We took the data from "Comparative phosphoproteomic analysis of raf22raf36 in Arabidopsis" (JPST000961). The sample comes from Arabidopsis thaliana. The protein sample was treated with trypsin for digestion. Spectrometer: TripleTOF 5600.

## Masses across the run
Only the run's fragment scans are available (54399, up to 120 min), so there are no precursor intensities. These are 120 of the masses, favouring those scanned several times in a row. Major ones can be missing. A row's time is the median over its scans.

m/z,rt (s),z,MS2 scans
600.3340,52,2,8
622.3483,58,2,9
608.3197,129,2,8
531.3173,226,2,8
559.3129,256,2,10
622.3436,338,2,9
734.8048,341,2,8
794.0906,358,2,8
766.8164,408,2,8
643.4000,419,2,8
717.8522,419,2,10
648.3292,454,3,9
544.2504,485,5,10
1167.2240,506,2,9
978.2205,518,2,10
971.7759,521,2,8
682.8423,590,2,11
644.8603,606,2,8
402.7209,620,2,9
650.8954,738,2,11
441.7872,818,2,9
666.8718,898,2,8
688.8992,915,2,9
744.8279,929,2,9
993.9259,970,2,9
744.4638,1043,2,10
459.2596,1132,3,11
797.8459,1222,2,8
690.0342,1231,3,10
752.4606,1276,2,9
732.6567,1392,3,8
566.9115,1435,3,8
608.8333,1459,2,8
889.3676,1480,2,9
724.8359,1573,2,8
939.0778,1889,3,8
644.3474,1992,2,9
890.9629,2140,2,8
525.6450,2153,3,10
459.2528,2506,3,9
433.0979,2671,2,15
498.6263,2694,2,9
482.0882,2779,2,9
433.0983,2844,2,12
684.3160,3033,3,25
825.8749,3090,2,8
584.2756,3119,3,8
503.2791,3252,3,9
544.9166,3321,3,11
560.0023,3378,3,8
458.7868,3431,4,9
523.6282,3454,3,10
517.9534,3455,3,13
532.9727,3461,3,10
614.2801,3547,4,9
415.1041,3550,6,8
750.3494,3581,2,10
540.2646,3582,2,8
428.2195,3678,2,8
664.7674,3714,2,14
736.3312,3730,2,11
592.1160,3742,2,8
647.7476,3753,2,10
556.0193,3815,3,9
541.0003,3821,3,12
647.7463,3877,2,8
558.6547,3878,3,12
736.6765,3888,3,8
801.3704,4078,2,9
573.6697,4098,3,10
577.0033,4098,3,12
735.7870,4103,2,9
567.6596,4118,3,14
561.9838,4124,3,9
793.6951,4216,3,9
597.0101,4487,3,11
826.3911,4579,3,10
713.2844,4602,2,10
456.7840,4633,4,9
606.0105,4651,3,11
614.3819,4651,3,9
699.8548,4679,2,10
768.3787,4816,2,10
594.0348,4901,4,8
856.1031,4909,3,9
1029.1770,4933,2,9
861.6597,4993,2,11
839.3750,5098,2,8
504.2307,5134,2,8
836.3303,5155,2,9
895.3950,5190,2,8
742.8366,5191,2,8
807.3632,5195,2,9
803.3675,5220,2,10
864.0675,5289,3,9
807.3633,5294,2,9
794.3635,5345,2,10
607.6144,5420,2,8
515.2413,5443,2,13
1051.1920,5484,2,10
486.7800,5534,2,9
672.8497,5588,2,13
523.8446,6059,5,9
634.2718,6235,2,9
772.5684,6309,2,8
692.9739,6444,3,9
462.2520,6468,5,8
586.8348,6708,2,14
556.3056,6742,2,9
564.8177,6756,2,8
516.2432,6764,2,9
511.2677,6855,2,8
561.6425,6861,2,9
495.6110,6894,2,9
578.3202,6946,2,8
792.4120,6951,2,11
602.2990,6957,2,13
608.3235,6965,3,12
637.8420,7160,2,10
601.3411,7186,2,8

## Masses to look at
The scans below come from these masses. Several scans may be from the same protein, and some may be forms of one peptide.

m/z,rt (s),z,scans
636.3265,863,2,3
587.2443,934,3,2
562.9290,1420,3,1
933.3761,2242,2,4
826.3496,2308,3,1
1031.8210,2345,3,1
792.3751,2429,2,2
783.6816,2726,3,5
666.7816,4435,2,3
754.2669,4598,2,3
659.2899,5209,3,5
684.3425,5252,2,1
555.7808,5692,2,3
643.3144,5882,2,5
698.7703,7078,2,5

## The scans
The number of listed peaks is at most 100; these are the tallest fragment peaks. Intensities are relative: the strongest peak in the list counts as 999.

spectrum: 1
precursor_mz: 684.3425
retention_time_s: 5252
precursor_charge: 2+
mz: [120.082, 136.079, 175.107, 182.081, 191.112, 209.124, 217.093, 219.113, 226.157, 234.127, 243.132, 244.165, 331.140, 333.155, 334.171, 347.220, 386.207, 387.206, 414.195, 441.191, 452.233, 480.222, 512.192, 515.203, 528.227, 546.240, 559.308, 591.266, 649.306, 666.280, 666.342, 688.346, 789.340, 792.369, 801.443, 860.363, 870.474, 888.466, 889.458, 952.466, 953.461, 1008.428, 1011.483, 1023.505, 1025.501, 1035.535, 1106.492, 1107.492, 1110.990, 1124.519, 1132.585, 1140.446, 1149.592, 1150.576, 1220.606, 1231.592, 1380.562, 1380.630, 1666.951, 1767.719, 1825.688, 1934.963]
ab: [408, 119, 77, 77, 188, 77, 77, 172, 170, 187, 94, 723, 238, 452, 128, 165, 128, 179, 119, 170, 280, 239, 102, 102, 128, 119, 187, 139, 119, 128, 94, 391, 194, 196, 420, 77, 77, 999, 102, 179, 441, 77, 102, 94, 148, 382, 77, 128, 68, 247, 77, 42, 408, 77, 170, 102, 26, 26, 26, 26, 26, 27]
Labelled peaks:
120.08  immonium F
219.11  b_2
226.16  y_2-18
243.13  internal IE
244.17  y_2
333.16  b_3
480.22  b_4
559.31  y_5
688.35  y_6
801.44  y_7
888.47  y_8
1008.43  b_9-17
1035.54  y_9
1107.49  b_10-17
1124.52  b_10
1220.61  y_11
Top hit: FANFSIESEVPK (99%)
Protein: Glutathione S-transferase U19 (GSTU19, Q9ZRW8)

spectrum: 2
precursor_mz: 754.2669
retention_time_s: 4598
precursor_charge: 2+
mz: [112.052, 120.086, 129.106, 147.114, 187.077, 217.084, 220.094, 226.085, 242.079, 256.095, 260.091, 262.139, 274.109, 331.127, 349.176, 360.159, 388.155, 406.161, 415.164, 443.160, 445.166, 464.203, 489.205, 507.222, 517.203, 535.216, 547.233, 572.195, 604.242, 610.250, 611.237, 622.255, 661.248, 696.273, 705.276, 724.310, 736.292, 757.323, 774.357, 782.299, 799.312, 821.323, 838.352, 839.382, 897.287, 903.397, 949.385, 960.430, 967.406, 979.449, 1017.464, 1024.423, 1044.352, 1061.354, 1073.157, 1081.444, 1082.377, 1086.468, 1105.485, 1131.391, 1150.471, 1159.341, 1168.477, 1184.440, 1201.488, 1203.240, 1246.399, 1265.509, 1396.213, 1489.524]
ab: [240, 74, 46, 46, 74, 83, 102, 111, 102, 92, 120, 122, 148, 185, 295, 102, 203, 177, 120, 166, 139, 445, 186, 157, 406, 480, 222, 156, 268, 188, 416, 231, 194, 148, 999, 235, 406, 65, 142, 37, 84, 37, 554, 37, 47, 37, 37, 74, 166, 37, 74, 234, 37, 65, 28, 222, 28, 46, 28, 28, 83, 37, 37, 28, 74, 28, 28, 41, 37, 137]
Labelled peaks:
147.11  y_1
242.08  b_3-18
260.09  b_3
262.14  y_2
349.18  y_3
443.16  b_6-98
464.20  y_4
572.20  b_7-98
611.24  y_5
705.28  precursor-98^2
724.31  y_6
799.31  b_9-98
821.32  y_7-17
838.35  y_7
897.29  b_9
949.39  y_8-18
960.43  y_9-64
967.41  y_8
1024.42  y_9
1044.35  b_10
1081.44  y_10
1150.47  y_11-98
1159.34  b_11
1246.40  b_12
1265.51  y_12-98
Top hit: SGDS[+79.9663]GGENLM[+15.9949]DSDK (75%); or S[+79.9663]GDSGGENLM[+15.9949]DSDK (20%)
Too few site-determining ions to place the modification firmly.
Protein: hypothetical protein (AT9943_LOCUS960, A0A7G2DQ29)

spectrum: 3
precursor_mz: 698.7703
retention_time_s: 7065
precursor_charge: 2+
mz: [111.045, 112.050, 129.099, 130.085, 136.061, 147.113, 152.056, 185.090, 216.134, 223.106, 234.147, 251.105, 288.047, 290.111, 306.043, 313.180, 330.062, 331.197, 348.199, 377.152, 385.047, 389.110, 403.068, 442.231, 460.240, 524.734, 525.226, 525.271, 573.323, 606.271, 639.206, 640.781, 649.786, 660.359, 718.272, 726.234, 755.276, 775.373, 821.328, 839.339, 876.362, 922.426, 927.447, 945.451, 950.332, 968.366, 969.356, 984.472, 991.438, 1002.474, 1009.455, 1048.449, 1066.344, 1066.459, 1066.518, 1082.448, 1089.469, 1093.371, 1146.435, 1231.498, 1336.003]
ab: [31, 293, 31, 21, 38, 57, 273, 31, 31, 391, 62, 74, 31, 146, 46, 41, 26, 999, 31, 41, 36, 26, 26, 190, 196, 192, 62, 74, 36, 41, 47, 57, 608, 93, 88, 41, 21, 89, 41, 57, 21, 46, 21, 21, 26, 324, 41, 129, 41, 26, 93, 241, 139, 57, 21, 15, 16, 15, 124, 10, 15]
Labelled peaks:
130.09  y_1-17
147.11  y_1
216.13  y_2-18
223.11  a_2
234.15  y_2
251.11  b_2
290.11  b_3-18
331.20  y_3
377.15  b_4-98
442.23  y_4-18
460.24  y_4
524.73  y_10-98^2
573.32  y_5
606.27  y_11-98^2
639.21  b_6-98
649.79  precursor-98^2
660.36  y_6
726.23  b_7-98
775.37  y_7
839.34  b_8-98
922.43  y_8
968.37  b_9-98
991.44  y_9-98
1048.45  y_10-98
1066.34  b_9
1082.45  y_10-64
1146.44  y_10
Top hit: SYGS[+79.9663]M[+15.9949]DSLEPSK (98%)
Protein: AT5G14540 protein (At5g14540, B9DHK3)

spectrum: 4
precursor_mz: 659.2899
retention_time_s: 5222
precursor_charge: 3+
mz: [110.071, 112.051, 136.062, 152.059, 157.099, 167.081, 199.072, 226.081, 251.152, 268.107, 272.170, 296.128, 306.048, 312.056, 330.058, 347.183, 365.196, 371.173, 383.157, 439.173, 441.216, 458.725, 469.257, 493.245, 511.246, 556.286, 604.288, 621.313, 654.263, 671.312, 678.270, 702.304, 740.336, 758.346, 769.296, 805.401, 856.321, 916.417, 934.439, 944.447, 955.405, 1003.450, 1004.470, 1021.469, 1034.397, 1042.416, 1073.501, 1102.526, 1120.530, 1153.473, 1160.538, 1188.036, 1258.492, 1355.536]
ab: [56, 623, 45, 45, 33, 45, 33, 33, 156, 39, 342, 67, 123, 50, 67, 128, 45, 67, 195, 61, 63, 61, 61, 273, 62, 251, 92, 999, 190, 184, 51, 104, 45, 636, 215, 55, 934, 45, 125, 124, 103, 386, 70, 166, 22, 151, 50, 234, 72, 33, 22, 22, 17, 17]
Labelled peaks:
110.07  immonium H
251.15  b_2
272.17  y_2
347.18  b_3-18
365.20  b_3
439.17  y_3
458.73  b_8-18^2
469.26  y_4-98
493.25  b_4
511.25  b_9^2
556.29  y_5-98
604.29  b_11^2
621.31  b_5
654.26  y_5
671.31  y_6-98
678.27  y_12^2
758.35  y_7-98
769.30  y_6
805.40  b_7
856.32  y_7
916.42  b_8-18
934.44  b_8
944.45  y_9-98
955.41  y_8
1003.45  b_9-18
1021.47  b_9
1042.42  y_9
1073.50  y_10-98
1102.53  b_10-18
1120.53  b_10
1153.47  y_10-18
1160.54  y_11-98
1258.49  y_11
1355.54  y_12
Top hit: HLNQQPSESVSDSQS[+79.9663]PR (99%)
Protein: BSD domain-containing protein (C24_LOCUS26746, A0A5S9YII7)

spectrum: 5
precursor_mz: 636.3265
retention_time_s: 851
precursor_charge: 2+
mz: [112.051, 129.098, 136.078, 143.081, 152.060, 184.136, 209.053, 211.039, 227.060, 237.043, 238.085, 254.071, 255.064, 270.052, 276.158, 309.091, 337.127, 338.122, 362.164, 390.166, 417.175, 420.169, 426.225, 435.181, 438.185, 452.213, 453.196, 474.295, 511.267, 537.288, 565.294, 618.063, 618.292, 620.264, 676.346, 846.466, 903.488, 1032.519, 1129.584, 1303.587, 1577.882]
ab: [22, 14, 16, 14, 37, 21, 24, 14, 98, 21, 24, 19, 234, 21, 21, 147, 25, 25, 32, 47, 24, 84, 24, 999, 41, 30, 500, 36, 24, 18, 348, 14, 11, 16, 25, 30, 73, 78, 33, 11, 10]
Labelled peaks:
143.08  b_2
276.16  y_2
474.30  y_4
565.29  y_11^2
676.35  y_6
846.47  y_8
903.49  y_9
1032.52  y_10
1129.58  y_11
Top hit: AAPEGGISDVVEK (99%)
Protein: CP12-2 (AXX17_At3g56690, A0A178VHQ2)

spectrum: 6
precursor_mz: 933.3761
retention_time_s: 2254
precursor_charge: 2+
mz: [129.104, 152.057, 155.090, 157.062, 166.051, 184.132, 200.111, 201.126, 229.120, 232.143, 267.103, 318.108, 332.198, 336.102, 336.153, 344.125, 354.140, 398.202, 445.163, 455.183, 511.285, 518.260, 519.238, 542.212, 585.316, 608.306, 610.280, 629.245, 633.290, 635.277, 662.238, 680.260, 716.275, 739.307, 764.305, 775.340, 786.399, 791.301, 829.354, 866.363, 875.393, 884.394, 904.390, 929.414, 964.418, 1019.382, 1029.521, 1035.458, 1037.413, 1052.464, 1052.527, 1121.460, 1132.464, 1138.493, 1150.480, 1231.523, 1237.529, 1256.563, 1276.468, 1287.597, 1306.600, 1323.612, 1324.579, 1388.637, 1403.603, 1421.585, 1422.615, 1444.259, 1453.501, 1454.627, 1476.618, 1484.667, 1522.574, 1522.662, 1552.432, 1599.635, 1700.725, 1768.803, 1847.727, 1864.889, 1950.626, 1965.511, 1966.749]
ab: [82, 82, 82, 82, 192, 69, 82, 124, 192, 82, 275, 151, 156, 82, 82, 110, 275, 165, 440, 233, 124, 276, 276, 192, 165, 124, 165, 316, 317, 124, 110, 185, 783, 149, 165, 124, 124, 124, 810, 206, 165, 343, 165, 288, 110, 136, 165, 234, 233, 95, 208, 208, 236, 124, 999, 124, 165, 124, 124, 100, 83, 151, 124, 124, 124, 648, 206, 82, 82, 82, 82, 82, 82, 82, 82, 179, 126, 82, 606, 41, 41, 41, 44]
Labelled peaks:
166.05  y_1
201.13  internal SI
267.10  y_2
344.13  b_3
445.16  b_4
455.18  y_4
542.21  b_5
629.25  y_6
716.28  y_7
739.31  b_7-98
829.35  y_8
884.39  precursor-98^2
1019.38  b_9-18
1037.41  b_9
1132.46  b_10-18
1150.48  b_10
1237.53  b_11
1323.61  y_13-98
1403.60  y_13-18
1421.59  y_13
1522.66  y_14
1599.64  b_15
1700.73  b_16
Top hit: DNNTPS[+79.9663]QSIISSSTSTM[+15.9949] (70%); or DNNTPSQS[+79.9663]IISSSTSTM[+15.9949] (25%)
Too few site-determining ions to place the modification firmly.
Protein: 26S proteasome non-ATPase regulatory subunit 3 homolog A (RPN3A, Q9LNU4)

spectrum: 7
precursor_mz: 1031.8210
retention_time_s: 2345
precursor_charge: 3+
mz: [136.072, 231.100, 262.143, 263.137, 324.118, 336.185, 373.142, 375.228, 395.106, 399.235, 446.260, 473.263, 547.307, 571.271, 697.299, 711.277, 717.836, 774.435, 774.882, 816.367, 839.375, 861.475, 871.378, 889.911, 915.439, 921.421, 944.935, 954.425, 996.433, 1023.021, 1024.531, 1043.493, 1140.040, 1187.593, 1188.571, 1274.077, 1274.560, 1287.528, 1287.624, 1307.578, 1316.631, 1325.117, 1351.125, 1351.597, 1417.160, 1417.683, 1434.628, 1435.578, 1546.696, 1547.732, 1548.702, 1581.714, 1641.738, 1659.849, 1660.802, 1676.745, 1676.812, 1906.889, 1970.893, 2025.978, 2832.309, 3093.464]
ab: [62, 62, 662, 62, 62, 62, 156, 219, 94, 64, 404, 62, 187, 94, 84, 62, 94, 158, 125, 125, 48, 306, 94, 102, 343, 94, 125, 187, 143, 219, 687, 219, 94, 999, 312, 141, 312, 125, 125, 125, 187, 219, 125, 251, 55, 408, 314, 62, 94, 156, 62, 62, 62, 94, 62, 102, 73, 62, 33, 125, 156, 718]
Labelled peaks:
262.14  y_2
375.23  y_3
446.26  y_4
547.31  y_5
571.27  b_6
774.44  y_7
816.37  b_9
861.48  y_8
915.44  b_10
1024.53  y_9
1043.49  b_11
1187.59  y_10
1316.63  y_11
1417.68  y_12
1434.63  b_14
1547.73  b_15
1676.75  b_16
1906.89  b_18
2832.31  b_26
Top hit: VLGEGDSSAVQDEFLETEYYSNLTAIDK (99%)
Protein: hypothetical protein (At4g37300, A0A7G2F438)

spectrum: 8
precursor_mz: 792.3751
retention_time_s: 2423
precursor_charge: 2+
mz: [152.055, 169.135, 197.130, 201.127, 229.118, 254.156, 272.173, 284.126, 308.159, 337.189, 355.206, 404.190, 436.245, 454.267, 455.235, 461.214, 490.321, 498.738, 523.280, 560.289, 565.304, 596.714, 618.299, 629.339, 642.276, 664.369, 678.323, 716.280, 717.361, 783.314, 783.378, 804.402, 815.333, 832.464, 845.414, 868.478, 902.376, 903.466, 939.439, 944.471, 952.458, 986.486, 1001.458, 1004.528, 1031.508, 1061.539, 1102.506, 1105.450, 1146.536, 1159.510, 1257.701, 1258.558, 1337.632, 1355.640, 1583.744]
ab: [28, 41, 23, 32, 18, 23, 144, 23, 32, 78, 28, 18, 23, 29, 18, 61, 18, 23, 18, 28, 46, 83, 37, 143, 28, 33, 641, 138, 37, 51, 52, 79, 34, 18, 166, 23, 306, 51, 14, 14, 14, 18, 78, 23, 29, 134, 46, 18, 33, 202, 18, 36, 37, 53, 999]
Labelled peaks:
169.14  internal VP-28
197.13  internal VP
201.13  a_2
229.12  b_2
272.17  y_2
308.16  b_3-18
454.27  internal PVGTV
455.24  y_4-98
565.30  b_6-18
618.30  y_5-98
629.34  y_12-98^2
664.37  b_7-18
678.32  y_12^2
716.28  y_5
717.36  y_6-98
783.38  precursor-18^2
804.40  y_7-98
815.33  y_6
868.48  b_9
902.38  y_7
903.47  y_8-98
1001.46  y_8
1004.53  y_9-98
1061.54  y_10-98
1102.51  y_9
1159.51  y_10
1337.63  y_12-18
1355.64  y_12
1583.74  precursor
Top hit: EVPVGTVSVYNS[+79.9663]PR (99%)
Protein: Phospholipase D gamma 1 (PLDGAMMA1, Q9T053)

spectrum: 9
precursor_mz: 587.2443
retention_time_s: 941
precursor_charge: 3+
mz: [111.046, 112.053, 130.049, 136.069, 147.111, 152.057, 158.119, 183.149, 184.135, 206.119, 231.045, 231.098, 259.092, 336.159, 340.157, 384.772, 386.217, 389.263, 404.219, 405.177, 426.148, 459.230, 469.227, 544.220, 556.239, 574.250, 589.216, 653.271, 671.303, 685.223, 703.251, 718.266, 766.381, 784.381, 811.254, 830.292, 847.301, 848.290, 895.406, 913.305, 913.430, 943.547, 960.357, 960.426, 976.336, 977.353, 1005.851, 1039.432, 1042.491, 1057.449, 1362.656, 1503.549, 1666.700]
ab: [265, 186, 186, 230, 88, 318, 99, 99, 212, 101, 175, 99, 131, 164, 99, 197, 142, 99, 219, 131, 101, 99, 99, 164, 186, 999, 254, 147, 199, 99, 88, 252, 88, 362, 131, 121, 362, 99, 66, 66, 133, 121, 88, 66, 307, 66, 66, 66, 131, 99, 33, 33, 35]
Labelled peaks:
147.11  y_1
336.16  b_7^2
556.24  b_6-18
574.25  b_6
671.30  b_7
718.27  y_3
766.38  b_8-18
784.38  b_8
847.30  y_4
895.41  b_9-18
913.43  b_9
976.34  y_5
Top hit: KADGSDPLEEYC[+305.0682]K (75%)
Protein: CP12-2 (AXX17_At3g56690, A0A178VHQ2), if the peptide is right

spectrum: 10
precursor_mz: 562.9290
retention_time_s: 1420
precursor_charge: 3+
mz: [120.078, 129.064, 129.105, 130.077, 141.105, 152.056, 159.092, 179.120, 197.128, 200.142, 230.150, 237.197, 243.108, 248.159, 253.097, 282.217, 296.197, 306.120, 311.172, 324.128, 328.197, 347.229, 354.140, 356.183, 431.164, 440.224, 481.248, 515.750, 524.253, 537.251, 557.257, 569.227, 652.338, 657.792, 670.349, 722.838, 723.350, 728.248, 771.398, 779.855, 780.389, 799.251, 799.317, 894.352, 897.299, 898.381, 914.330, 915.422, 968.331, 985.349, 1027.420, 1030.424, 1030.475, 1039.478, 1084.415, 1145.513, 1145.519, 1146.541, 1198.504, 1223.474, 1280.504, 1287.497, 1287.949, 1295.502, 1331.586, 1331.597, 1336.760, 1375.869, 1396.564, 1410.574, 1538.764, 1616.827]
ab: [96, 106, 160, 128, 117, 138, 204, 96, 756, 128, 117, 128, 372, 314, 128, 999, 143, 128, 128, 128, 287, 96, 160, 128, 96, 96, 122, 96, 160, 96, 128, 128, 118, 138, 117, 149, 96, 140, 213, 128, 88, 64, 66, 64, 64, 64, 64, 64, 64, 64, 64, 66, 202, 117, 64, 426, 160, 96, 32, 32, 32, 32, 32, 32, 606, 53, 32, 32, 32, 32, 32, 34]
Labelled peaks:
129.06  b_2
159.09  immonium W
230.15  y_2-18
243.11  b_3
248.16  y_2
324.13  internal HDA
347.23  y_3
354.14  internal THD
515.75  y_10^2
524.25  b_5-18
557.26  precursor-17^3
569.23  b_11-17^2
652.34  y_6-18
657.79  y_12-17^2
670.35  y_6
722.84  y_13^2
771.40  y_7
779.86  y_14^2
1030.48  y_10
1145.51  y_11
1331.59  y_12
Top hit: GANLWDDGSTHDAVTK (99%)
Protein: PYK10-binding protein 1 (PBP1, O04314)

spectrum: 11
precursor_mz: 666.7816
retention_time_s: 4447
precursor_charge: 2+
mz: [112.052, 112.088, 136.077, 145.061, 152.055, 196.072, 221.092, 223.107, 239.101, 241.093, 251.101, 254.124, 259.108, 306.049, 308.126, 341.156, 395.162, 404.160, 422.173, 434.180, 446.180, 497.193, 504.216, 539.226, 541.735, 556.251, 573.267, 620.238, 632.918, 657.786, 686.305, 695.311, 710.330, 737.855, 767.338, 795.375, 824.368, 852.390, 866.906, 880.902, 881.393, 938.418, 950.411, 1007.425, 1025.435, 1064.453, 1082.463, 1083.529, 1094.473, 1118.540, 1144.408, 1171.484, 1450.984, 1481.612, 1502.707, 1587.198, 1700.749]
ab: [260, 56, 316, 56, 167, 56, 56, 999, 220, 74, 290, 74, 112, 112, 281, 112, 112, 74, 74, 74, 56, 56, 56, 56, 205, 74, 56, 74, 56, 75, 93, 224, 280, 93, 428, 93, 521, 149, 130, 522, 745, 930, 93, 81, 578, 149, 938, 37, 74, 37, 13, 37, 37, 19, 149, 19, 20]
Labelled peaks: -
Top hit: unknown

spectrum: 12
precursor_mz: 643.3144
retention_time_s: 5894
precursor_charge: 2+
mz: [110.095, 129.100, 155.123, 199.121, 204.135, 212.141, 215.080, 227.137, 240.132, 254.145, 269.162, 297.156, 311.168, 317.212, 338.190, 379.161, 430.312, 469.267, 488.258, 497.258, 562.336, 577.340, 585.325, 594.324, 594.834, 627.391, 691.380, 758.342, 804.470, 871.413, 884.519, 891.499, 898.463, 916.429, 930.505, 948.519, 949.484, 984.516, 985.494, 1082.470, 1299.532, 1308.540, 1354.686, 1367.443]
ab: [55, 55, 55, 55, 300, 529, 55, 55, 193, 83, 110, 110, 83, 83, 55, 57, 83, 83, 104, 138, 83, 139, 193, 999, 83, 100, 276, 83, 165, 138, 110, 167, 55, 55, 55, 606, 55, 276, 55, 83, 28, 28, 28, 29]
Labelled peaks:
204.14  y_2
240.13  b_3-98
297.16  b_4-98
488.26  internal LNM[+15.9949]I
577.34  y_5
594.32  precursor-98^2
691.38  y_6
804.47  y_7
884.52  y_9-64
891.50  y_8
930.51  y_9-18
948.52  y_9
984.52  b_10-98
Top hit: GS[+79.9663]LGSLNM[+15.9949]IIGK (99%)
Protein: bZIP transcription factor 68 (BZIP68, Q84LG2)

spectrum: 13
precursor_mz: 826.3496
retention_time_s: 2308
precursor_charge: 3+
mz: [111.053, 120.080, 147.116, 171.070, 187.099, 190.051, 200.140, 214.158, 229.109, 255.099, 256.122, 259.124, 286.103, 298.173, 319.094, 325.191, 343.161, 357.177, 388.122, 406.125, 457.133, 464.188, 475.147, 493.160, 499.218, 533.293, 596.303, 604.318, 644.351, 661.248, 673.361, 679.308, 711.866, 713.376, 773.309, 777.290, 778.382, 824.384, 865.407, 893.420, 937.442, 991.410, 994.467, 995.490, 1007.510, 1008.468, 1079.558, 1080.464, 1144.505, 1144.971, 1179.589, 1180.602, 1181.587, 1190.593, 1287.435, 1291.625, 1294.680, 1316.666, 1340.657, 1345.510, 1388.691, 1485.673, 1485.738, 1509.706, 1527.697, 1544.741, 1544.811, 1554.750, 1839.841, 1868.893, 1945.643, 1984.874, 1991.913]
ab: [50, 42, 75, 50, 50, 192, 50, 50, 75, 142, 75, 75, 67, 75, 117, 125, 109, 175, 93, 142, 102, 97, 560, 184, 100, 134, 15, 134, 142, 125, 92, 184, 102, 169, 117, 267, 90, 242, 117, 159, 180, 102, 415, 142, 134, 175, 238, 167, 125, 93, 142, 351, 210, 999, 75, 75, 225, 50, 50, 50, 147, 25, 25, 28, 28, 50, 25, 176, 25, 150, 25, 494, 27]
Labelled peaks:
147.12  y_1
190.05  b_1
200.14  y_2-18
255.10  b_2-64
319.09  b_2
343.16  internal SSPA
388.12  b_3-18
406.13  b_3
475.15  b_4-18
493.16  b_4
533.29  y_5
604.32  y_6
661.25  b_6
673.36  y_7-18
778.38  y_8
893.42  y_9
994.47  y_10
1144.51  y_23^2
1190.59  y_12
1287.44  b_12
1291.63  y_13
1388.69  y_14
1544.74  y_16-98
1984.87  y_20
Top hit: [+42.0106]-M[+15.9949]ESSPASSSS[+79.9663]PTPVTDSSADSLAK (70%); or [+42.0106]-M[+15.9949]ESSPASSS[+79.9663]SPTPVTDSSADSLAK (15%); or [+42.0106]-M[+15.9949]ESSPAS[+79.9663]SSSPTPVTDSSADSLAK (5%); or [+42.0106]-M[+15.9949]ESSPASS[+79.9663]SSPTPVTDSSADSLAK (5%)
Too few site-determining ions to place the modification firmly.
Protein: Selenoprotein O (AXX17_At5g12450, A0A178U9F5)

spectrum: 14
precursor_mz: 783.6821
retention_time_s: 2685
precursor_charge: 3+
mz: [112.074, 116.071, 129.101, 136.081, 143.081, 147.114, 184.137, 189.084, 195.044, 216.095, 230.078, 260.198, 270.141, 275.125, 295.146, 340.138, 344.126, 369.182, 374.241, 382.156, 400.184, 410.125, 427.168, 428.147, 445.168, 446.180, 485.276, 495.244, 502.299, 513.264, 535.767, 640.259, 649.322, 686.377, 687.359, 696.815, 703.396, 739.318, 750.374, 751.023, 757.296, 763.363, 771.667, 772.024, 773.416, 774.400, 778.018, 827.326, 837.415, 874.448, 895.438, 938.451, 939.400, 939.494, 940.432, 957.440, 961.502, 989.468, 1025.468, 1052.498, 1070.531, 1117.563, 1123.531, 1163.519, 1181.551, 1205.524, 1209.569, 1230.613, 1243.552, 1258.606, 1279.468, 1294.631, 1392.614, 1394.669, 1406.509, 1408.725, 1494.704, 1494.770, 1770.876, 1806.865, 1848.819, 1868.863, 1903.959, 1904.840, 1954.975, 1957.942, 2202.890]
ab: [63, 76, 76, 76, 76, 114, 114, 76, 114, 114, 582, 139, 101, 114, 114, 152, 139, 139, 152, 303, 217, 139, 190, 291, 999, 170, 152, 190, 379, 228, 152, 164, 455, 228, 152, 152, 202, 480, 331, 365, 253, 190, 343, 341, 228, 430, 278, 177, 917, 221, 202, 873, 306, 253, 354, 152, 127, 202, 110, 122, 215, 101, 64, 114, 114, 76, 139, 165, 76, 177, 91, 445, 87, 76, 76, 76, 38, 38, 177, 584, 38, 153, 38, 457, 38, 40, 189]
Labelled peaks:
147.11  y_1
230.08  b_2
260.20  y_2
344.13  b_3
374.24  y_3
400.18  internal NTPS
428.15  b_4-17
445.17  b_4
485.28  y_4-17
502.30  y_4
513.26  internal PSQSI
640.26  y_11^2
649.32  y_5
696.82  y_12^2
750.37  y_6
751.02  precursor-98^3
757.30  b_7
773.42  y_7-64
778.02  precursor-17^3
827.33  b_8-17
837.42  y_7
938.45  y_8
939.40  b_9-18
957.44  b_9
961.50  y_9-64
1052.50  b_10-18
1070.53  b_10
1181.55  y_11-98
1294.63  y_12-98
1392.61  y_12
1494.77  y_14-98
1806.87  y_17-98
1904.84  y_17
2202.89  b_20
Top hit: DNNTPSQSIISS[+79.9663]STSTM[+15.9949]QNLK (55%); or DNNTPSQSIIS[+79.9663]SSTSTM[+15.9949]QNLK (25%); or DNNTPSQSIISSS[+79.9663]TSTM[+15.9949]QNLK (20%)
Too few site-determining ions to place the modification firmly.
Protein: 26S proteasome non-ATPase regulatory subunit 3 homolog A (RPN3A, Q9LNU4)

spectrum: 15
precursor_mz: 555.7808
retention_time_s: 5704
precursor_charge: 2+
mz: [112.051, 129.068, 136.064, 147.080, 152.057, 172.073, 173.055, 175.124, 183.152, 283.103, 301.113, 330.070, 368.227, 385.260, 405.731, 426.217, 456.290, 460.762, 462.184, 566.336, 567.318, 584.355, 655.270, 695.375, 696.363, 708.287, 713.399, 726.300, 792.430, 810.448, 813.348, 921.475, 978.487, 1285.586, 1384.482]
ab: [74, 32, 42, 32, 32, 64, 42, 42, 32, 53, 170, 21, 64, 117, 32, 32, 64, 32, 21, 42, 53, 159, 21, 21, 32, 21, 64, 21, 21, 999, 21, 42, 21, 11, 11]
Labelled peaks:
173.06  b_2
283.10  b_3-18
301.11  b_3
368.23  y_3-17
385.26  y_3
405.73  y_7^2
456.29  y_4
567.32  y_5-17
584.36  y_5
655.27  b_6
695.38  y_6-18
696.36  y_6-17
708.29  b_7-18
713.40  y_6
726.30  b_7
792.43  y_7-18
810.45  y_7
921.48  y_8-17
978.49  y_9-17
Top hit: N[+0.9840]GQPEQAPLR (98%)
Protein: PYK10-binding protein 1 (PBP1, O04314)

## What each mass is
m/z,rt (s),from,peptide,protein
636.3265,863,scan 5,AAPEGGISDVVEK,CP12-2 (A0A178VHQ2)
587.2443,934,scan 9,KADGSDPLEEYC[+305.0682]K (uncertain),"CP12-2 (A0A178VHQ2), if the peptide is right"
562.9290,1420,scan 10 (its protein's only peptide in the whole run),GANLWDDGSTHDAVTK,PBP1 (rests on one peptide)
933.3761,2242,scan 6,DNNTPS[+79.9663]QSIISSSTSTM[+15.9949] (site uncertain),RPN3A
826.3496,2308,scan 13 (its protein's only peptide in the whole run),[+42.0106]-M[+15.9949]ESSPASSSS[+79.9663]PTPVTDSSADSLAK (site uncertain),Selenoprotein O (A0A178U9F5) (rests on one peptide)
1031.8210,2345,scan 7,VLGEGDSSAVQDEFLETEYYSNLTAIDK,hypothetical protein (A0A7G2F438)
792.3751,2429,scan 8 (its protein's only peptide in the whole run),EVPVGTVSVYNS[+79.9663]PR,PLDGAMMA1 (rests on one peptide)
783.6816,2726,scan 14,DNNTPSQSIISS[+79.9663]STSTM[+15.9949]QNLK (site uncertain),RPN3A
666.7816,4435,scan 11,not assigned,-
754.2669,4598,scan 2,SGDS[+79.9663]GGENLM[+15.9949]DSDK (site uncertain),hypothetical protein (A0A7G2DQ29)
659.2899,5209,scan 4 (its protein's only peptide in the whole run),HLNQQPSESVSDSQS[+79.9663]PR,BSD domain-containing protein (A0A5S9YII7) (rests on one peptide)
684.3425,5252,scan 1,FANFSIESEVPK,GSTU19
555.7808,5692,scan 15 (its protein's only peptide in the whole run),N[+0.9840]GQPEQAPLR,PBP1 (rests on one peptide)
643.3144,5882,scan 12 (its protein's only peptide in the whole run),GS[+79.9663]LGSLNM[+15.9949]IIGK,BZIP68 (rests on one peptide)
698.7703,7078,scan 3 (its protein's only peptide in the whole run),SYGS[+79.9663]M[+15.9949]DSLEPSK,AT5G14540 protein (B9DHK3) (rests on one peptide)

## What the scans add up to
- Scans 6 and 14: 2 peptides of 26S proteasome non-ATPase regulatory subunit 3 homolog A (RPN3A, Q9LNU4). These scans cover residues 9-29 of its 488 residues.
- Scans 10 and 15: 2 peptides of PYK10-binding protein 1 (PBP1, O04314). These scans cover residues 12-27 and 47-56 of its 298 residues.